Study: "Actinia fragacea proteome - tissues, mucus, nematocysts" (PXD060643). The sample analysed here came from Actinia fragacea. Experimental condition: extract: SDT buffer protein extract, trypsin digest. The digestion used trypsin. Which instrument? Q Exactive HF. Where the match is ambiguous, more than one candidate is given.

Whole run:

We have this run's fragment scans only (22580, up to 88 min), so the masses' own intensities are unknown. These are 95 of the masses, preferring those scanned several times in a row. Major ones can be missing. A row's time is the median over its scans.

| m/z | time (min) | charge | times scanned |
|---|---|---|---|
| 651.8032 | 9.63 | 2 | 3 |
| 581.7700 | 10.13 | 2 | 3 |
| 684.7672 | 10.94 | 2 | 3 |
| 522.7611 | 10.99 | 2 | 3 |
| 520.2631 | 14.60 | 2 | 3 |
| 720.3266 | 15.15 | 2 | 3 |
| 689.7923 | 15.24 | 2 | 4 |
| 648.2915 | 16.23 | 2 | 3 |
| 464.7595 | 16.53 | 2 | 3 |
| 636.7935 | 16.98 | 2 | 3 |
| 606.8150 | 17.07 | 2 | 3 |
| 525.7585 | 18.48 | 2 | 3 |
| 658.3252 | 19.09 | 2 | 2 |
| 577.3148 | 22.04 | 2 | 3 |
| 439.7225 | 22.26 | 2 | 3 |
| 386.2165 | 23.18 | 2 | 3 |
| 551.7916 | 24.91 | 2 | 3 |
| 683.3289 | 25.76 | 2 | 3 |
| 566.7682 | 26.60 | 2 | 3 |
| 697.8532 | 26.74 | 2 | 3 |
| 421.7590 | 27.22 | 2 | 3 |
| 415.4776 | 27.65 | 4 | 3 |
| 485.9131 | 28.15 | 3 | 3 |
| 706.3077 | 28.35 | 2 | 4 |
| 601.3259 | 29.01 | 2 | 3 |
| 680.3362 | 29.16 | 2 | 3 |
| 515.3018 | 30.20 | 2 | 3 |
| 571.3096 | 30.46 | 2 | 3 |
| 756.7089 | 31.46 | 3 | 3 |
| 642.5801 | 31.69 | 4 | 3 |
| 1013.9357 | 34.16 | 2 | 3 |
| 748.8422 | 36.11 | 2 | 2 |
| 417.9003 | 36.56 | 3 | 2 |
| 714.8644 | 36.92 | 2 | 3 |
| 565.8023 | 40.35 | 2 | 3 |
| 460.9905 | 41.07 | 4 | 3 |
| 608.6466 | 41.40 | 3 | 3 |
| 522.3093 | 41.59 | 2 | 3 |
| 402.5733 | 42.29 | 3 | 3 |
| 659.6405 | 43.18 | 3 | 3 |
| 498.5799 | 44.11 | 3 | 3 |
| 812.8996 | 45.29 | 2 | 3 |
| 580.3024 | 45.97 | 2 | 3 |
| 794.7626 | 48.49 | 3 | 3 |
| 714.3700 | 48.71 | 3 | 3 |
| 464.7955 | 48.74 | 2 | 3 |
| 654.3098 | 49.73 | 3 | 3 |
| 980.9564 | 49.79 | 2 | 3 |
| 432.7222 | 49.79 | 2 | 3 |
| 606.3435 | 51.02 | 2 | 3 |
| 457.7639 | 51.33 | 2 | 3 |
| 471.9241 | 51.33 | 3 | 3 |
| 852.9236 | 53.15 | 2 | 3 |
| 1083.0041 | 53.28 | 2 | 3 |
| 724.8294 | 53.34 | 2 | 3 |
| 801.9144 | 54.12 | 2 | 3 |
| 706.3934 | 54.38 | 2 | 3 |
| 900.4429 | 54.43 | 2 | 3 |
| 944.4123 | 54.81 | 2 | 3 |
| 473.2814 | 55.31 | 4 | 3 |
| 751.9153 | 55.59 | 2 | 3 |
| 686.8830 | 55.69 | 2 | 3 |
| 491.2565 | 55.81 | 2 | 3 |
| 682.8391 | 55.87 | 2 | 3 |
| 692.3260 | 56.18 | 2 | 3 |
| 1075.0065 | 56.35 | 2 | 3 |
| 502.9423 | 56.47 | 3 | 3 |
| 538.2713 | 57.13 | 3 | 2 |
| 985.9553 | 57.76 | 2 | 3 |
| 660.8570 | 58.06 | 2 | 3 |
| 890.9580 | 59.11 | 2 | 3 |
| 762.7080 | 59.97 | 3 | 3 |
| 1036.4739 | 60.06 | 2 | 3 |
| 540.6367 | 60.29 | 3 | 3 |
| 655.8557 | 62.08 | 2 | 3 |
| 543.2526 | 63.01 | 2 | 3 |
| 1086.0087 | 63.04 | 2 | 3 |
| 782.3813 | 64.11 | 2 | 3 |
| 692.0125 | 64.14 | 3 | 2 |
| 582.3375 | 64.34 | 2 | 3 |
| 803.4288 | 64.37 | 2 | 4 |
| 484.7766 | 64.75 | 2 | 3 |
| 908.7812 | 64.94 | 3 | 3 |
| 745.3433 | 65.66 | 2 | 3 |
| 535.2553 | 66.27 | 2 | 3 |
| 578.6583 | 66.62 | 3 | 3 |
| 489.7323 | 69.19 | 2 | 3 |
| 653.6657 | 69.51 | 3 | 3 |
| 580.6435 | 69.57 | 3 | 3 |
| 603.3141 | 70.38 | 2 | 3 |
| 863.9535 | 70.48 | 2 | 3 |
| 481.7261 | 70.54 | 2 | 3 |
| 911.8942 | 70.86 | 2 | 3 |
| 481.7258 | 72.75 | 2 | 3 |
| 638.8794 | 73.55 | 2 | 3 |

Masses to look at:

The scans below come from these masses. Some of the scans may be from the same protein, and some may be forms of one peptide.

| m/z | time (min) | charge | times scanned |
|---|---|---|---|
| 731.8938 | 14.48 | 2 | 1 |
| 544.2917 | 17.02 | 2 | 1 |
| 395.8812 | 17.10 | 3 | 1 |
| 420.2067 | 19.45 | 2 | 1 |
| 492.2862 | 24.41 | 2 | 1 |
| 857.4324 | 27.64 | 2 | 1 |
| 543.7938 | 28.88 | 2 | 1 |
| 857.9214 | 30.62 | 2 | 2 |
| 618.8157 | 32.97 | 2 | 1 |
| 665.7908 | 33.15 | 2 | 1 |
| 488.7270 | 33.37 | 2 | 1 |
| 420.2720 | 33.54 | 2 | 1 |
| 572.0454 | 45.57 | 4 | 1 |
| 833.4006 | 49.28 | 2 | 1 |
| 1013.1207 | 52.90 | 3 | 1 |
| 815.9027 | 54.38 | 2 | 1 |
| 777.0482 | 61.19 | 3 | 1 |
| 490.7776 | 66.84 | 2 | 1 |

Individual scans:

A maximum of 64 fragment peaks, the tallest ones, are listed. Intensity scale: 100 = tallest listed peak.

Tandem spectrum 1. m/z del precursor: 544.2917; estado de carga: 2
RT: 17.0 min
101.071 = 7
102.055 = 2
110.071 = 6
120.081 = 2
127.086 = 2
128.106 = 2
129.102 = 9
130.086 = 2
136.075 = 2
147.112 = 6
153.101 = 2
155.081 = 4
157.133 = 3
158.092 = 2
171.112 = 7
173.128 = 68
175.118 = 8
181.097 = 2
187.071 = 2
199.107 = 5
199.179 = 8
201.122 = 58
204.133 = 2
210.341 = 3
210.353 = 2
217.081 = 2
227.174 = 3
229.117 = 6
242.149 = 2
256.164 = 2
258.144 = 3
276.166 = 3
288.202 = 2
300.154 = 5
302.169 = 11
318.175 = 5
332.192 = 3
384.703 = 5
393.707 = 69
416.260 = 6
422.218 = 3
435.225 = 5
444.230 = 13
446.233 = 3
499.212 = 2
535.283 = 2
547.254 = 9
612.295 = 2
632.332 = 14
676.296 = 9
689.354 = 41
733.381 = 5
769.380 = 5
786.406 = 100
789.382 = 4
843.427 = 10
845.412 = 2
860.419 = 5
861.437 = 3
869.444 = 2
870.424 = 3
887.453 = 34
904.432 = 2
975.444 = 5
Fragment ions: {"101.07": "Imm-Q", "102.06": "Imm-E", "127.09": "internal PG-CO", "155.08": "internal PG", "158.09": "y1-NH3", "171.11": "internal TP-CO", "173.13": "a2", "175.12": "y1", "181.10": "internal TP-H2O", "199.11": "internal TP", "201.12": "b2", "217.08": "internal SE", "242.15": "internal QI", "288.20": "y2", "302.17": "b3", "384.70": "y7-H2O++", "393.71": "y7++", "416.26": "y3", "435.23": "y8-H2O++", "444.23": "y8++", "499.21": "internal PGSEQ", "535.28": "parent-H2O++", "612.30": "internal PGSEQI", "632.33": "y5", "689.35": "y6", "769.38": "y7-NH3", "786.41": "y7", "869.44": "y8-H2O", "870.42": "y8-NH3", "887.45": "y8"}
Candidates:
#1 TVTPGSEQIR: confident

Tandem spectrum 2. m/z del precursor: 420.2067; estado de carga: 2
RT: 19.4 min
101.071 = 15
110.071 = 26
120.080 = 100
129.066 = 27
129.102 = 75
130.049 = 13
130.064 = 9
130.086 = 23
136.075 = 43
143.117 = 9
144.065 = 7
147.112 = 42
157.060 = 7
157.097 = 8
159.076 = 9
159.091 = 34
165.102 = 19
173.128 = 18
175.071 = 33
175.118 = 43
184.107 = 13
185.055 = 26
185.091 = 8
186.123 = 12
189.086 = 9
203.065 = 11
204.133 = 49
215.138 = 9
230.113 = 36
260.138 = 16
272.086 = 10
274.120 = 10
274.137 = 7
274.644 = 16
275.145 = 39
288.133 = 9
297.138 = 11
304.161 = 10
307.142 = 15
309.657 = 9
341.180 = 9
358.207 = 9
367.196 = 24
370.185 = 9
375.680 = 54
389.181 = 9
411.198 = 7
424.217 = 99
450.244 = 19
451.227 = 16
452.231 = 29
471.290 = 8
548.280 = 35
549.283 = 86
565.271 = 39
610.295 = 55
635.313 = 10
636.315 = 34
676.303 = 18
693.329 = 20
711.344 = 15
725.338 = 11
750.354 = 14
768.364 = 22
Fragment ions: {"101.07": "a2", "129.07": "b2", "129.10": "y1-H2O", "130.09": "y1-NH3", "136.08": "Imm-Y", "147.11": "y1", "159.09": "Imm-W", "186.12": "y2-H2O", "204.13": "y2", "230.11": "b3", "297.14": "y5-NH3++", "367.20": "y3", "375.68": "y7-H2O++", "411.20": "parent-H2O++", "424.22": "y4", "610.30": "y5", "693.33": "y6-H2O", "711.34": "y6", "750.35": "y7-H2O", "768.36": "y7"}
Candidates:
#1 AGTWGYGK: confident

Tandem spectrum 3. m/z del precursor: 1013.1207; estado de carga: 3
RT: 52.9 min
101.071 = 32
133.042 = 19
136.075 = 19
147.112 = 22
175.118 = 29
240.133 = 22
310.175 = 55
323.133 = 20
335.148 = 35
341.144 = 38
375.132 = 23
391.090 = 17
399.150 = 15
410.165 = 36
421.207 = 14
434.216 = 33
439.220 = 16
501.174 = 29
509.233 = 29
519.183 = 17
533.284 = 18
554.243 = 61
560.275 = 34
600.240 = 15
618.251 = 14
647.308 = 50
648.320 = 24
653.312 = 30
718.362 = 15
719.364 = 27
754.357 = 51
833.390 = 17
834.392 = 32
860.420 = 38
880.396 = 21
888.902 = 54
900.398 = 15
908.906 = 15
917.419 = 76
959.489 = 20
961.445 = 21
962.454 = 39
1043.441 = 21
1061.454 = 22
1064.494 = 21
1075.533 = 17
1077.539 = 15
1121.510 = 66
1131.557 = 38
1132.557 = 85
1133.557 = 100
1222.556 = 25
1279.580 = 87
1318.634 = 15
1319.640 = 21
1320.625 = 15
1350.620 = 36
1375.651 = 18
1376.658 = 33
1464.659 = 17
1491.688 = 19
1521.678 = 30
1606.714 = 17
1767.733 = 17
Fragment ions: {"101.07": "Imm-Q", "136.08": "Imm-Y", "175.12": "y1", "560.28": "y5", "647.31": "y6", "860.42": "y8", "959.49": "y9"}
Candidates:
#1 GFDPGEDTYQGPPEDGSSLQVNVSPSSNR picked at isotope +1: tentative

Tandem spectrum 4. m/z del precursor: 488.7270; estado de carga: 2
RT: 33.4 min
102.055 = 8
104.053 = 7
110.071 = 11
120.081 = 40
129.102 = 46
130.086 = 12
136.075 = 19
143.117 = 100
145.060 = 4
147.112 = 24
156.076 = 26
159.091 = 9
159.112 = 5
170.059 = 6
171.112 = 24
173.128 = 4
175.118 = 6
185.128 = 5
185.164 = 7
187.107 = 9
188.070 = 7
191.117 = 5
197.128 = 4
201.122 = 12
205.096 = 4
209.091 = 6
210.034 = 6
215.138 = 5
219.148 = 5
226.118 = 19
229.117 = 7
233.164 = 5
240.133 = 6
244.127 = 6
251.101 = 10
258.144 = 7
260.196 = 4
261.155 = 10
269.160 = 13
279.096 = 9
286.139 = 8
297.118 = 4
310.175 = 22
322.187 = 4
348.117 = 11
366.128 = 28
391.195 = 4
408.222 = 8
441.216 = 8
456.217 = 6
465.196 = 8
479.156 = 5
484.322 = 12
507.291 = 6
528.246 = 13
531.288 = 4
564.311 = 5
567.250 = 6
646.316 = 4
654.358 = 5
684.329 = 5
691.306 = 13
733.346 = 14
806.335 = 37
Fragment ions: {"104.05": "Imm-M", "129.10": "y1-H2O", "130.09": "y1-NH3", "136.08": "Imm-Y", "143.12": "a2", "147.11": "y1", "171.11": "b2", "258.14": "a3", "286.14": "b3", "310.18": "y2", "348.12": "internal DYS-H2O", "366.13": "internal DYS", "441.22": "y3", "528.25": "y4", "691.31": "y5", "806.34": "y6"}
Candidates:
#1 GLDYSMYK: confident

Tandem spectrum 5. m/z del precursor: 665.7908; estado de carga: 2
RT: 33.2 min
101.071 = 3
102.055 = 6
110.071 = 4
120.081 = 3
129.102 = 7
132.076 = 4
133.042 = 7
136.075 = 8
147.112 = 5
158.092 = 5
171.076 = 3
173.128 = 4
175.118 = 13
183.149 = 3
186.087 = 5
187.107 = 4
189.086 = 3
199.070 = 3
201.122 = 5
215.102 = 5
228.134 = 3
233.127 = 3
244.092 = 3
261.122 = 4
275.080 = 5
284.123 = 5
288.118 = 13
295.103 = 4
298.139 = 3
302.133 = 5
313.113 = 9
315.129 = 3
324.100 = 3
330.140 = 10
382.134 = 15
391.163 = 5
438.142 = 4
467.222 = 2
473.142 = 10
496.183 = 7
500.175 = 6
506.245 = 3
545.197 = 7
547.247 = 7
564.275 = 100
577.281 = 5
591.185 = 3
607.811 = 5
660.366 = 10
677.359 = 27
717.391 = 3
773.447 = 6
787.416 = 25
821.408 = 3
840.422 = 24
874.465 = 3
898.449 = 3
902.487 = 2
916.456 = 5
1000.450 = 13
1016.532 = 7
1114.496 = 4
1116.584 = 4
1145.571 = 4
Fragment ions: {"102.06": "a1", "133.04": "Imm-C(cam)", "136.08": "Imm-Y", "158.09": "y1-NH3", "175.12": "y1", "189.09": "a2", "199.07": "b2-H2O", "233.13": "internal PY-CO", "261.12": "internal PY", "275.08": "internal NC(cam)", "313.11": "b3-H2O", "324.10": "internal C(cam)Y", "438.14": "internal NC(cam)Y", "467.22": "y3", "473.14": "b4-H2O", "547.25": "y4-NH3", "564.28": "y4", "677.36": "y5", "840.42": "y6", "1000.45": "y7", "1114.50": "y8"}
Candidates:
#1 ESNC(cam)YIPYER: confident

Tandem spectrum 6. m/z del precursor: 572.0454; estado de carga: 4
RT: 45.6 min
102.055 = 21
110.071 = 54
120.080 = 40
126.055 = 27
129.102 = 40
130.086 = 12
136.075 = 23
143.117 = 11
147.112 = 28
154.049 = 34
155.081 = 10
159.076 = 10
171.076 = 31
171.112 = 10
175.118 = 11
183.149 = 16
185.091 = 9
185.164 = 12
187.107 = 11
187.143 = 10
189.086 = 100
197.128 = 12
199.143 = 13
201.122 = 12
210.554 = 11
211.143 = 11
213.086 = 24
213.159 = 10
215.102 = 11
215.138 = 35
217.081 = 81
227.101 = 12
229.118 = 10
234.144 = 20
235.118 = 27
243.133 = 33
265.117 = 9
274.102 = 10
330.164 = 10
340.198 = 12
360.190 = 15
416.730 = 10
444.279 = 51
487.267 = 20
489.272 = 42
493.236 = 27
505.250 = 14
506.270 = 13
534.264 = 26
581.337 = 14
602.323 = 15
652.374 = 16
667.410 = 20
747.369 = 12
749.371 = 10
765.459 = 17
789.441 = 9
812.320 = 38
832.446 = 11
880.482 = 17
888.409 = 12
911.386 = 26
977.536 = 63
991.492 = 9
Fragment ions: {"102.06": "Imm-E", "110.07": "Imm-H", "120.08": "Imm-F", "129.10": "y1-H2O", "130.09": "y1-NH3", "147.11": "y1", "155.08": "internal GP", "183.15": "internal PI-CO", "185.09": "internal PD-CO", "189.09": "a2", "201.12": "internal IS", "211.14": "internal PI", "213.09": "internal PD", "215.14": "internal EL-CO", "217.08": "b2", "227.10": "internal EP", "229.12": "internal DL", "234.14": "y2", "235.12": "internal PH", "243.13": "internal EL", "330.16": "b3", "444.28": "y4", "489.27": "y9++", "505.25": "internal PHVNG", "534.26": "internal PDLAH", "581.34": "y5", "652.37": "y6", "765.46": "y7", "880.48": "y8", "888.41": "b8-H2O", "977.54": "y9"}
Candidates:
#1 SELEPHVNGPFTPDLAHPISK: confident

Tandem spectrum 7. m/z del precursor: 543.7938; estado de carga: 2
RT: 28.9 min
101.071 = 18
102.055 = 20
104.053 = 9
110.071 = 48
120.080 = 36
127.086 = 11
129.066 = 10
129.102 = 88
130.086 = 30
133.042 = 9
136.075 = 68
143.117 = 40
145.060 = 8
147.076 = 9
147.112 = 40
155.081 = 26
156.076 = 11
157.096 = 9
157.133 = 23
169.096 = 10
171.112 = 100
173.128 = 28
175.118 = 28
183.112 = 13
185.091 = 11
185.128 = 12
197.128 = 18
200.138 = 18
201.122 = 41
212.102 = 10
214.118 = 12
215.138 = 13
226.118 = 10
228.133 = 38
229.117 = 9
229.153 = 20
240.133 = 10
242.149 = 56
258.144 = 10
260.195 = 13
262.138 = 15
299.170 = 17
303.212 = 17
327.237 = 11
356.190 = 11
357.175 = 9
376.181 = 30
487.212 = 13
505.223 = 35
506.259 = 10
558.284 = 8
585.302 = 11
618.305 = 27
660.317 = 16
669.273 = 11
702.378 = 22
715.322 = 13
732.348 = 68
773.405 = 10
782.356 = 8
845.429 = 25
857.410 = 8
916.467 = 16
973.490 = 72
Fragment ions: {"102.06": "Imm-E", "129.10": "y1-H2O", "130.09": "y1-NH3", "143.12": "a2", "147.11": "y1", "171.11": "b2", "242.15": "b3", "262.14": "y2", "299.17": "internal AIN", "356.19": "internal GAIN", "357.18": "internal NIE", "376.18": "y3", "487.21": "y4-H2O", "505.22": "y4", "618.31": "y5", "715.32": "y6-NH3", "732.35": "y6", "845.43": "y7", "916.47": "y8", "973.49": "y9"}
Candidates:
#1 IGAINIENDK: confident

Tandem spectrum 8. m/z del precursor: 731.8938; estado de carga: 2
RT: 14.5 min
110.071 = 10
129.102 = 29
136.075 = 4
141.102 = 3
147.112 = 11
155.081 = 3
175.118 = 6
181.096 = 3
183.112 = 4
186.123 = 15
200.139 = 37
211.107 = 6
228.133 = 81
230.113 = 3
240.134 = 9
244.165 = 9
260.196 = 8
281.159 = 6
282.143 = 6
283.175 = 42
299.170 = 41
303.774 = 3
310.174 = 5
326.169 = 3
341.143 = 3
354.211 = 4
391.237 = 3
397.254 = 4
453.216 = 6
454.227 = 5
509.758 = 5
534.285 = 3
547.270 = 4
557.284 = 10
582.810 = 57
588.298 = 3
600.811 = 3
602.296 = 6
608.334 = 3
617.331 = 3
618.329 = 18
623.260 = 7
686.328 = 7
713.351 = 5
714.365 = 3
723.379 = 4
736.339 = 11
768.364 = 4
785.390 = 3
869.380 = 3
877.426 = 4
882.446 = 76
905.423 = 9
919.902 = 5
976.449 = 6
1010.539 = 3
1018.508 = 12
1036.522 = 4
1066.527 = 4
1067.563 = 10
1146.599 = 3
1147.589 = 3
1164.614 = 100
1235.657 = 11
Fragment ions: {"110.07": "Imm-H", "129.10": "y1-H2O", "147.11": "y1", "155.08": "internal PG", "186.12": "internal GK", "200.14": "a2", "211.11": "b2-NH3", "228.13": "b2", "260.20": "y2", "281.16": "b3-H2O", "282.14": "b3-NH3", "283.18": "internal PGK", "299.17": "b3", "326.17": "internal PVE", "354.21": "internal APGK", "397.25": "y3", "534.29": "y9++", "557.28": "y4", "582.81": "y10++", "602.30": "b11++", "608.33": "internal PGKPVE", "618.33": "y11++", "623.26": "internal PVEC(cam)H", "686.33": "y5", "723.38": "parent-NH3++", "736.34": "internal PVEC(cam)HI", "768.36": "y6-NH3", "785.39": "y6", "882.45": "y7", "1010.54": "y8", "1066.53": "b10", "1067.56": "y9", "1146.60": "y10-H2O", "1147.59": "y10-NH3", "1164.61": "y10", "1235.66": "y11"}
Candidates:
#1 NLAPGKPVEC(cam)HIK: confident

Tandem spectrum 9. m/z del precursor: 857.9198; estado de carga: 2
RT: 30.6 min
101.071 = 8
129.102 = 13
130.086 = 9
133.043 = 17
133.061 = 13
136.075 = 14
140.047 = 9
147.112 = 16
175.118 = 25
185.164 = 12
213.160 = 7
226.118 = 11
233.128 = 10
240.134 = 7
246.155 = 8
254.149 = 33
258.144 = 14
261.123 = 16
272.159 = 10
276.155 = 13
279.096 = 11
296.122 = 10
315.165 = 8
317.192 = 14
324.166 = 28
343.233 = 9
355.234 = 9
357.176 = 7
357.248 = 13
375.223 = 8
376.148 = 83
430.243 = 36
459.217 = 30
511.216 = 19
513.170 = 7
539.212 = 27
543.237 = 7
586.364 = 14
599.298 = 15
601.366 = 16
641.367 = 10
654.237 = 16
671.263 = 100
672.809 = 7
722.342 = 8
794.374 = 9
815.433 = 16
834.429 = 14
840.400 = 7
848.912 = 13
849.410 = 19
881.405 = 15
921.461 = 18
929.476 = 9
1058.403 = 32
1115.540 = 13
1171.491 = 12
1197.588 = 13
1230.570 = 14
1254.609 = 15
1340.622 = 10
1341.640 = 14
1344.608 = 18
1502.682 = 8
Fragment ions: {"129.10": "y1-H2O", "130.09": "y1-NH3", "147.11": "y1", "254.15": "b3-H2O", "258.14": "y2-H2O", "272.16": "b3", "276.16": "y2", "375.22": "y3", "672.81": "y12++", "722.34": "y13++", "794.37": "b8", "834.43": "y7", "848.91": "parent-H2O++", "849.41": "parent-NH3++", "881.41": "b9", "921.46": "y8", "1115.54": "y10", "1230.57": "y11", "1340.62": "b13", "1344.61": "y12"}
Candidates:
#1 GTLVNN(deam)GHSPTFNVEK: confident

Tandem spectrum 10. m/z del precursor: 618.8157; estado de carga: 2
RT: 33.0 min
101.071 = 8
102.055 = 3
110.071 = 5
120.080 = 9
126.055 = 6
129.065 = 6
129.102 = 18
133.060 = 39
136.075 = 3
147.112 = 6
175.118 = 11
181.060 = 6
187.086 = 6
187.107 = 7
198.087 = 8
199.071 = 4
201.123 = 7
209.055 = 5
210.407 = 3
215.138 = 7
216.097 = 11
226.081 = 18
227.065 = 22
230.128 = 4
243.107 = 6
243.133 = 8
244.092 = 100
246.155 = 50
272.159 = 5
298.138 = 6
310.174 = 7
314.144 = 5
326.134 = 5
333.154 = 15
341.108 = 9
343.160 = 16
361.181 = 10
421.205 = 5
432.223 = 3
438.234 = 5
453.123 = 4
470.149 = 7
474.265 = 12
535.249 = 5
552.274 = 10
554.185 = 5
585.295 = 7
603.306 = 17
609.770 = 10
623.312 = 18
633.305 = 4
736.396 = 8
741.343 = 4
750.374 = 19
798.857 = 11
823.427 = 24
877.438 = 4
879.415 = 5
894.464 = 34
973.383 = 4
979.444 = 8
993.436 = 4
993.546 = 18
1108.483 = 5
Fragment ions: {"101.07": "Imm-Q", "129.10": "y1-H2O", "136.08": "Imm-Y", "147.11": "y1", "201.12": "internal SL", "216.10": "a2", "226.08": "b2-H2O", "227.07": "b2-NH3", "243.11": "internal NQ", "244.09": "b2", "272.16": "internal ASL", "310.17": "y2", "314.14": "internal ANQ", "326.13": "b3-NH3", "343.16": "b3", "421.21": "y3-NH3", "438.23": "y3", "535.25": "y4-NH3", "552.27": "y4", "623.31": "y5", "736.40": "y6", "823.43": "y7", "877.44": "y8-NH3", "894.46": "y8"}
Candidates:
#1 DQVASLANQYK: confident

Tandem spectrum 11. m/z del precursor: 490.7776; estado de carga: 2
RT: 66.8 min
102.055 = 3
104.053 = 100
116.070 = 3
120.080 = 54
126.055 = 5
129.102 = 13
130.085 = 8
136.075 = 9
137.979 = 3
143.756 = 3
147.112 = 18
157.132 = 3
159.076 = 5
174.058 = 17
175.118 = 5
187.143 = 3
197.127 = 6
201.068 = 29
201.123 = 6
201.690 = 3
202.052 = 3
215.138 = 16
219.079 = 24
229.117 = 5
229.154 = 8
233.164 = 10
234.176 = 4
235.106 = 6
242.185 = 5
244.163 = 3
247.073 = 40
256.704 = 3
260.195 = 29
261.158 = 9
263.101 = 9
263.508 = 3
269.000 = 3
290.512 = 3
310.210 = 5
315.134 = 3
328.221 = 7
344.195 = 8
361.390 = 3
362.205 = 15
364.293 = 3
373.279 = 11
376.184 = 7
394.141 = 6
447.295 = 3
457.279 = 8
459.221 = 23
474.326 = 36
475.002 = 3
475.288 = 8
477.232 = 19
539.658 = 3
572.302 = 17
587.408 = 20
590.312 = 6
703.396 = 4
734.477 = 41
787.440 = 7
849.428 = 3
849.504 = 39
Fragment ions: {"104.05": "Imm-M", "120.08": "Imm-F", "129.10": "y1-H2O", "130.09": "y1-NH3", "147.11": "y1", "187.14": "internal IT-CO", "197.13": "internal IT-H2O", "215.14": "internal IT", "219.08": "a2", "229.15": "y4-NH3++", "233.16": "internal FI-CO", "235.11": "internal DF-CO", "242.19": "y2-H2O", "247.07": "b2", "260.20": "y2", "261.16": "internal FI", "263.10": "internal DF", "310.21": "internal ITL-H2O", "328.22": "internal ITL", "344.20": "internal FIT-H2O", "362.21": "internal FIT", "373.28": "y3", "376.18": "internal DFI", "394.14": "b3", "474.33": "y4", "475.29": "internal FITL", "477.23": "internal DFIT", "587.41": "y5", "734.48": "y6", "849.50": "y7"}
Candidates:
#1 MDFITLLK: confident

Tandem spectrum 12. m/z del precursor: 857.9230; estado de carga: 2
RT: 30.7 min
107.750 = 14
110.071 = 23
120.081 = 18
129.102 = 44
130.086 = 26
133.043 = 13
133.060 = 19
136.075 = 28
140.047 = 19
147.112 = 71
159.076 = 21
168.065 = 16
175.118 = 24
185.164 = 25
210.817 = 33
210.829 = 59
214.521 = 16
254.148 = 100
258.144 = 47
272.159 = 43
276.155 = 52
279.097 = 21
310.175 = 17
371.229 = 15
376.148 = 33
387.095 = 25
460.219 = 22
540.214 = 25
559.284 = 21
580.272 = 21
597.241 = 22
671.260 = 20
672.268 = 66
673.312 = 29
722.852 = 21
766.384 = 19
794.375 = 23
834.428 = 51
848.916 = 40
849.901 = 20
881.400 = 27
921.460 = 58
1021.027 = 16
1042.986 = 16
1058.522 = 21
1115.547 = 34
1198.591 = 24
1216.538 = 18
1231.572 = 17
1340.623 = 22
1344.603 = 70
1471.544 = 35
The same precursor as scan 9 and at about the same time. Recurring here: scan 9's b9, b13, y1, y2, y7, y8, y10 and y12.
Fragment ions: {"110.07": "Imm-H", "120.08": "Imm-F", "129.10": "y1-H2O", "130.09": "y1-NH3", "147.11": "y1", "159.08": "b2", "254.15": "b3-H2O", "258.14": "y2-H2O", "272.16": "b3", "276.16": "y2", "371.23": "b4", "460.22": "internal PTFN", "559.28": "internal PTFNV", "766.38": "a8", "794.38": "b8", "834.43": "y7", "848.92": "parent-H2O++", "881.40": "b9", "921.46": "y8", "1058.52": "y9", "1115.55": "y10", "1340.62": "b13", "1344.60": "y12"}
Candidates:
#1 GTLVNN(deam)GHSPTFNVEK: fairly confident
#2 GTLVN(deam)NGHSPTFNVEK: doubtful
Same sequence; the site is what is uncertain.

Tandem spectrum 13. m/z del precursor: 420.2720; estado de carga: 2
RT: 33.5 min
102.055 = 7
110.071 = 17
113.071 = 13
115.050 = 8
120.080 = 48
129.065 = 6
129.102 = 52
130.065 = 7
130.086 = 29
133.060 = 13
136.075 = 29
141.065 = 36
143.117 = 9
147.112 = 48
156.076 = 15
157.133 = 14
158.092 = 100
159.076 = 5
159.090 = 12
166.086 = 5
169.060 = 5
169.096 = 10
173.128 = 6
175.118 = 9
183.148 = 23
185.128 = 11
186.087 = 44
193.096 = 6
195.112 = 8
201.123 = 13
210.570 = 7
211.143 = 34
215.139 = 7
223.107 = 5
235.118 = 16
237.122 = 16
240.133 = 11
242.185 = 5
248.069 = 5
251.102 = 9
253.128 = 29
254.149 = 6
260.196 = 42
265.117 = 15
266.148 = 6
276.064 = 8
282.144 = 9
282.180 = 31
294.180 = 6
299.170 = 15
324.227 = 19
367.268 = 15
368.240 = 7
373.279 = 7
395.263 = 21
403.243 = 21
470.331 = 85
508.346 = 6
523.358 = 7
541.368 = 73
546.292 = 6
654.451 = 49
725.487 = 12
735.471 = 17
Fragment ions: {"129.10": "y1-H2O", "130.09": "y1-NH3", "147.11": "y1", "157.13": "internal AL-CO", "158.09": "a2", "169.06": "b2-NH3", "169.10": "internal AP", "183.15": "internal PI-CO", "185.13": "internal AL", "186.09": "b2", "211.14": "internal PI", "242.19": "y2-H2O", "260.20": "y2", "282.14": "b3-NH3", "282.18": "internal LAP", "299.17": "b3", "324.23": "internal PII", "373.28": "y3", "395.26": "internal LAPI", "470.33": "y4", "541.37": "y5", "654.45": "y6", "725.49": "y7"}
Candidates:
#1 NALAPIIK: confident

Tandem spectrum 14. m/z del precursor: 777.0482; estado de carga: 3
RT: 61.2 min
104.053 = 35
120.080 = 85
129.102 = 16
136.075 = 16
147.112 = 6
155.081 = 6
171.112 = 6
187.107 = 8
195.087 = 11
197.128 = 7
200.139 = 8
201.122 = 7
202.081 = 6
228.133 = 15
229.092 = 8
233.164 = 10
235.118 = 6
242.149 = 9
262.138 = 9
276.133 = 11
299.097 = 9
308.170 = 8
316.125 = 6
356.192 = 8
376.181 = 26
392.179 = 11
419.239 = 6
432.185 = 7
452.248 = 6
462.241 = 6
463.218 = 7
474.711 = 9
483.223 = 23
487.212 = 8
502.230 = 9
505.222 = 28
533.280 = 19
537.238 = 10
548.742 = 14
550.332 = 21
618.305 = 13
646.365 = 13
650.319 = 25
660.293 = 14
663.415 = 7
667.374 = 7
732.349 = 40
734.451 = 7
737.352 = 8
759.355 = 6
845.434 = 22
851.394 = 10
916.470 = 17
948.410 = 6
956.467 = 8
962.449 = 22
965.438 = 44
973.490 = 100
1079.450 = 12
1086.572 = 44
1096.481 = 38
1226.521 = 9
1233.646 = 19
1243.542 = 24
Relative to scan 7, the neutral mass is about 1242.55 Da heavier. Recurring here: scan 7's y2, y3, y4, y5, y6, y7, y8 and y9.
Fragment ions: {"104.05": "Imm-M", "120.08": "Imm-F", "129.10": "y1-H2O", "147.11": "y1", "171.11": "internal IG", "195.09": "b2", "200.14": "internal NI-CO", "201.12": "internal IS", "202.08": "internal SN", "228.13": "internal NI", "229.09": "internal NN", "242.15": "internal IGA", "262.14": "y2", "308.17": "b3", "316.13": "internal SNN", "356.19": "internal GAIN", "376.18": "y3", "474.71": "b9-NH3++", "483.22": "b9++", "487.21": "y4-H2O", "505.22": "y4", "537.24": "b5", "548.74": "b10++", "618.31": "y5", "650.32": "b6", "732.35": "y6", "737.35": "b7", "845.43": "y7", "851.39": "b8", "916.47": "y8", "948.41": "b9-NH3", "956.47": "y9-NH3", "965.44": "b9", "973.49": "y9", "1079.45": "b10-NH3", "1086.57": "y10", "1096.48": "b10", "1226.52": "b11-NH3", "1233.65": "y11", "1243.54": "b11"}
Candidates:
#1 GHLDNISNNMFIGAINIENDK: confident

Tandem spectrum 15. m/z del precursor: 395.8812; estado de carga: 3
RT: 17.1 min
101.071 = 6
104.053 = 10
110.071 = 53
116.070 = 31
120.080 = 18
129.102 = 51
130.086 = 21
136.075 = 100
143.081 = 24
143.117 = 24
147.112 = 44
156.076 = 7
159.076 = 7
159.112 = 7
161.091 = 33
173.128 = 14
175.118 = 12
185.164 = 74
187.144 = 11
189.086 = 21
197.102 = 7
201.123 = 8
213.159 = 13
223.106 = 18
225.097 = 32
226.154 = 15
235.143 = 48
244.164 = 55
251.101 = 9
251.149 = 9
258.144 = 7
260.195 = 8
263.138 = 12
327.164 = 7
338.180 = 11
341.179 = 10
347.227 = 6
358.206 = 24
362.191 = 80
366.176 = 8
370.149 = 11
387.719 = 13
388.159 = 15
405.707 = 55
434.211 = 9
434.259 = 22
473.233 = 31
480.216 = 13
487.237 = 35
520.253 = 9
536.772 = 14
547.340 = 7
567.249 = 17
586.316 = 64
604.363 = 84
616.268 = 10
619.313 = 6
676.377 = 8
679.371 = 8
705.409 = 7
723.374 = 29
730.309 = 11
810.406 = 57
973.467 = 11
Fragment ions: {"110.07": "Imm-H", "129.10": "y1-H2O", "130.09": "y1-NH3", "136.08": "Imm-Y", "147.11": "y1", "185.16": "a2", "197.10": "internal SH-CO", "213.16": "b2", "223.11": "internal YS-CO", "225.10": "internal SH", "226.15": "y2-H2O", "235.14": "internal VY-CO", "244.16": "y2", "251.10": "internal YS", "251.15": "internal HL", "263.14": "internal VY", "338.18": "internal SHL", "341.18": "y3-NH3", "358.21": "y3", "362.19": "y6++", "366.18": "internal HLD", "370.15": "internal YSH-H2O", "388.16": "internal YSH", "405.71": "y7++", "473.23": "y4", "480.22": "internal HLDN", "487.24": "y8++", "536.77": "y9++", "586.32": "y5", "723.37": "y6", "810.41": "y7", "973.47": "y8"}
Candidates:
#1 IVYSHLDNPK: confident

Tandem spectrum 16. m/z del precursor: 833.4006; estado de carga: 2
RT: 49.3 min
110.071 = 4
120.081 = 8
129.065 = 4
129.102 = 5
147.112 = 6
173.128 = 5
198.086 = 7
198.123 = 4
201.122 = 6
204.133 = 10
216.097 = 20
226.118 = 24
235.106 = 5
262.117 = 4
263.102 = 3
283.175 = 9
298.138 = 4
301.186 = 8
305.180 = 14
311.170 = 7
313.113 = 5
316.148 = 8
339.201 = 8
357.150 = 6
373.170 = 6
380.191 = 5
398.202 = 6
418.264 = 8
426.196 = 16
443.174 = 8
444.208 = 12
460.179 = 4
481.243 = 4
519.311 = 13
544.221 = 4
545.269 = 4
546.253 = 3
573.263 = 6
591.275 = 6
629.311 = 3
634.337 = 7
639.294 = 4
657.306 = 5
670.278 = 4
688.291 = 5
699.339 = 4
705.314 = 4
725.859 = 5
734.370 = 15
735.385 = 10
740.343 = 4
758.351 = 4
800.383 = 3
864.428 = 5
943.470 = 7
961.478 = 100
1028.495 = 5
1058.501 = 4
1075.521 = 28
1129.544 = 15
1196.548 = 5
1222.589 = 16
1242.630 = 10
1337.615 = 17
Fragment ions: {"120.08": "Imm-F", "129.07": "b2", "129.10": "y1-H2O", "147.11": "y1", "173.13": "internal SL-CO", "198.09": "b3-H2O", "201.12": "internal SL", "204.13": "y2", "216.10": "b3", "235.11": "internal DF-CO", "262.12": "internal FN", "263.10": "internal DF", "298.14": "internal SLD-H2O", "305.18": "y3", "311.17": "b4-H2O", "316.15": "internal SLD", "373.17": "internal GSLD", "418.26": "y4", "426.20": "b5-H2O", "443.17": "internal PETD", "444.21": "b5", "481.24": "y9++", "519.31": "y5", "544.22": "internal PETDT", "573.26": "b6-H2O", "591.28": "b6", "634.34": "y6", "657.31": "internal PETDTL", "688.29": "b7-NH3", "705.31": "b7", "725.86": "y13++", "735.39": "y7", "864.43": "y8", "943.47": "y9-H2O", "961.48": "y9", "1058.50": "y10-NH3", "1075.52": "y10", "1222.59": "y11", "1337.62": "y12"}
Candidates:
#1 AGSLDFNPETDTLTGK: confident

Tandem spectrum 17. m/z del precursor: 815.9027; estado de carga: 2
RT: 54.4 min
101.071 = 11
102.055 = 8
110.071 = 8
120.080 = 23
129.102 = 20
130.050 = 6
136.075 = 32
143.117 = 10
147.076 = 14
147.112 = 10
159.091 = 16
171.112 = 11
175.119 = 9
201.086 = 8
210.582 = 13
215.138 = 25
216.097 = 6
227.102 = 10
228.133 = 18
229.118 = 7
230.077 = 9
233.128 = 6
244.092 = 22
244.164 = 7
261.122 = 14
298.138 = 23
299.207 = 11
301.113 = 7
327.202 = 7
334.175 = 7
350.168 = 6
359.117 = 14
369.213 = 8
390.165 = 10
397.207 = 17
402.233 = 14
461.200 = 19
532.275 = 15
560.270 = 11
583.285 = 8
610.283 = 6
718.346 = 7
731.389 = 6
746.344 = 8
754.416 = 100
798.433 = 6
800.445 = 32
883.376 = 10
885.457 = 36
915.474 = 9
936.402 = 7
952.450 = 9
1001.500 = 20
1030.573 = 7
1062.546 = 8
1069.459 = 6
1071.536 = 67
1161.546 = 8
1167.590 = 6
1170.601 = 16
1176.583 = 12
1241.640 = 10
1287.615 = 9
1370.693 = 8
Fragment ions: {"101.07": "Imm-Q", "102.06": "Imm-E", "136.08": "Imm-Y", "159.09": "Imm-W", "175.12": "y1", "233.13": "a2", "261.12": "b2", "298.14": "internal PEA", "390.17": "b3", "397.21": "internal PEAV", "461.20": "b4", "532.28": "a5", "560.27": "b5", "583.29": "internal PEAVW", "746.34": "b6", "754.42": "y7", "885.46": "y8", "1071.54": "y9", "1170.60": "y10", "1241.64": "y11", "1370.69": "y12"}
Candidates:
#1 YPEAVWMPPTGVQR: confident

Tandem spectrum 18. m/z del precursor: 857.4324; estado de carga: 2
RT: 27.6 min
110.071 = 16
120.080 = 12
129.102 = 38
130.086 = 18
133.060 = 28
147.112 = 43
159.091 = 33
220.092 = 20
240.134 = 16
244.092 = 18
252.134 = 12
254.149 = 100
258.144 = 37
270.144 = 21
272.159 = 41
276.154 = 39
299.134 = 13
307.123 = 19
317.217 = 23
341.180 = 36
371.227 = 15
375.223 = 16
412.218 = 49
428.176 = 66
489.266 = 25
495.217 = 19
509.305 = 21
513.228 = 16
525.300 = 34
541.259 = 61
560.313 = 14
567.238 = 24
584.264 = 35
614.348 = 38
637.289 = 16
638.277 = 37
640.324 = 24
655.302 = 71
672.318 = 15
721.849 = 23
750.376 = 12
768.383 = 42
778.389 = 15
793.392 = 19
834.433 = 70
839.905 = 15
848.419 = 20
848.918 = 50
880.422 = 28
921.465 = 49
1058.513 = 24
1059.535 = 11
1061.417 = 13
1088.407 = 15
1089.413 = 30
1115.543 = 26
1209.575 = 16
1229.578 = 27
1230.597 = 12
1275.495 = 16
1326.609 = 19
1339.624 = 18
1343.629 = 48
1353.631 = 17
Against scan 9, this peptide measures about 0.97 Da lighter. Recurring here: that scan's b3, y1, y2, y3, y7, y8 and y10. Shifted by that mass: that scan's b8 to 793.39, b9 to 880.42, b13 to 1339.62, y11 to 1229.58, y12 to 1343.63.
Fragment ions: {"110.07": "Imm-H", "120.08": "Imm-F", "129.10": "y1-H2O", "130.09": "y1-NH3", "147.11": "y1", "254.15": "b3-H2O", "258.14": "y2-H2O", "272.16": "b3", "276.15": "y2", "371.23": "b4", "375.22": "y3", "489.27": "y4", "672.32": "y12++", "721.85": "y13++", "778.39": "y14++", "793.39": "b8", "834.43": "y7", "848.42": "parent-H2O++", "848.92": "parent-NH3++", "880.42": "b9", "921.47": "y8", "1058.51": "y9", "1115.54": "y10", "1229.58": "y11", "1326.61": "y12-NH3", "1339.62": "b13", "1343.63": "y12"}
Candidates:
#1 GTLVNNGHSPTFNVEK: confident

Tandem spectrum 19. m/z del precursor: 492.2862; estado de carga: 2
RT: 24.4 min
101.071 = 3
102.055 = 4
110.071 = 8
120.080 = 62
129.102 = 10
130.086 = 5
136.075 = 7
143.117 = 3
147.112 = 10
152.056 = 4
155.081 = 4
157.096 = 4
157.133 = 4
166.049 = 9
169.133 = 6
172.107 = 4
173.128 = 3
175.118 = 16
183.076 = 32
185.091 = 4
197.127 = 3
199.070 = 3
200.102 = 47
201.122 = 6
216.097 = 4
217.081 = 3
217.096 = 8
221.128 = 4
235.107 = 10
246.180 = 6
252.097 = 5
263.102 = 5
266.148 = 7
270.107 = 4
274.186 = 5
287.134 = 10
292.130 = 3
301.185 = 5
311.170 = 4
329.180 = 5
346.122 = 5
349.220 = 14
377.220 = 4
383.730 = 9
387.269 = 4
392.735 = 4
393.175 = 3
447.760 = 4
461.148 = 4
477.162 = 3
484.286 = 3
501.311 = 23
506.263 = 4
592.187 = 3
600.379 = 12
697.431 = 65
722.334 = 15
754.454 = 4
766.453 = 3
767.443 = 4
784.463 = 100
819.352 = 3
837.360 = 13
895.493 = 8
Fragment ions: {"101.07": "Imm-Q", "157.10": "internal SP-CO", "169.13": "internal PV-CO", "172.11": "a2", "175.12": "y1", "183.08": "b2-NH3", "185.09": "internal SP", "197.13": "internal PV", "200.10": "b2", "216.10": "internal QS", "270.11": "b3-NH3", "274.19": "y2", "287.13": "b3", "311.17": "internal PVN", "349.22": "y6++", "383.73": "y7-H2O++", "387.27": "y3", "392.74": "y7++", "447.76": "y8-H2O++", "484.29": "y4-NH3", "501.31": "y4", "600.38": "y5", "697.43": "y6", "766.45": "y7-H2O", "767.44": "y7-NH3", "784.46": "y7", "895.49": "y8-NH3"}
Candidates:
#1 AQSPVNIVR: confident

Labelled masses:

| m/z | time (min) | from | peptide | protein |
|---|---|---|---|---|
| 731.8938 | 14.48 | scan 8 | NLAPGKPVEC(cam)HIK | Aconitate hydratase, mitochondrial (A0A6P8IWQ4) |
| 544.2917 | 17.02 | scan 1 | TVTPGSEQIR | Aconitate hydratase, mitochondrial (A0A6P8IWQ4) |
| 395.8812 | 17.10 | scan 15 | IVYSHLDNPK | Aconitate hydratase, mitochondrial (A0A6P8IWQ4) |
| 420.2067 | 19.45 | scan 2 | AGTWGYGK | Carbonic anhydrase (A0A6P8IXM9) |
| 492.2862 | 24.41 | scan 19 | AQSPVNIVR | Carbonic anhydrase (A0A6P8IXM9) |
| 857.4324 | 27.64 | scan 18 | GTLVNNGHSPTFNVEK | Carbonic anhydrase (A0A6P8IXM9) |
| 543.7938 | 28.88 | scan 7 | IGAINIENDK | Aconitate hydratase, mitochondrial (A0A6P8IWQ4) |
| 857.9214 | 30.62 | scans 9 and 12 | GTLVNN(deam)GHSPTFNVEK | Carbonic anhydrase (A0A6P8IXM9) |
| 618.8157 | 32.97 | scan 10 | DQVASLANQYK | Aconitate hydratase, mitochondrial (A0A6P8IWQ4) |
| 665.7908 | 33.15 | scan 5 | ESNC(cam)YIPYER | Aconitate hydratase, mitochondrial (A0A6P8IWQ4) |
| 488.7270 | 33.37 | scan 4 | GLDYSMYK | Carbonic anhydrase (A0A6P8IXM9) |
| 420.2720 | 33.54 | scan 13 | NALAPIIK | Intraflagellar transport protein 81 homolog (A0A6P8GWX2) |
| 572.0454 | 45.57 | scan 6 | SELEPHVNGPFTPDLAHPISK | Aconitate hydratase, mitochondrial (A0A6P8IWQ4) |
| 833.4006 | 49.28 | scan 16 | AGSLDFNPETDTLTGK | Aconitate hydratase, mitochondrial (A0A6P8IWQ4) |
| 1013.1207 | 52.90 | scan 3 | GFDPGEDTYQGPPEDGSSLQVNVSPSSNR picked at isotope +1 (uncertain) | Aconitate hydratase, mitochondrial (A0A6P8IWQ4), if the peptide is right |
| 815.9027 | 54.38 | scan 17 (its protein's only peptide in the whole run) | YPEAVWMPPTGVQR | glutamate carboxypeptidase II (A0A6P8HBS9) (rests on one peptide) |
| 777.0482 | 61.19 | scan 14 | GHLDNISNNMFIGAINIENDK | Aconitate hydratase, mitochondrial (A0A6P8IWQ4) |
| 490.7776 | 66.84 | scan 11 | MDFITLLK | Uncharacterized protein LOC116288165 isoform X1 (A0A6P8HDY0) |

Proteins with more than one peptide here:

- Scans 1, 5, 6, 7, 8, 10, 14, 15 and 16: 9 peptides of Aconitate hydratase, mitochondrial (LOC116305965, A0A6P8IWQ4, Actinia tenebrosa). These scans cover residues 38-47, 69-78, 313-323, 343-363, 415-424, 502-517, 608-628 and 731-743 of its 778 residues. Scan 3 may belong here too.
- Scans 2, 4, 9, 12, 18 and 19: 4 peptides of Carbonic anhydrase (LOC116306277, A0A6P8IXM9, Actinia tenebrosa). These scans cover residues 23-30, 52-60, 89-104 and 183-190 of its 715 residues.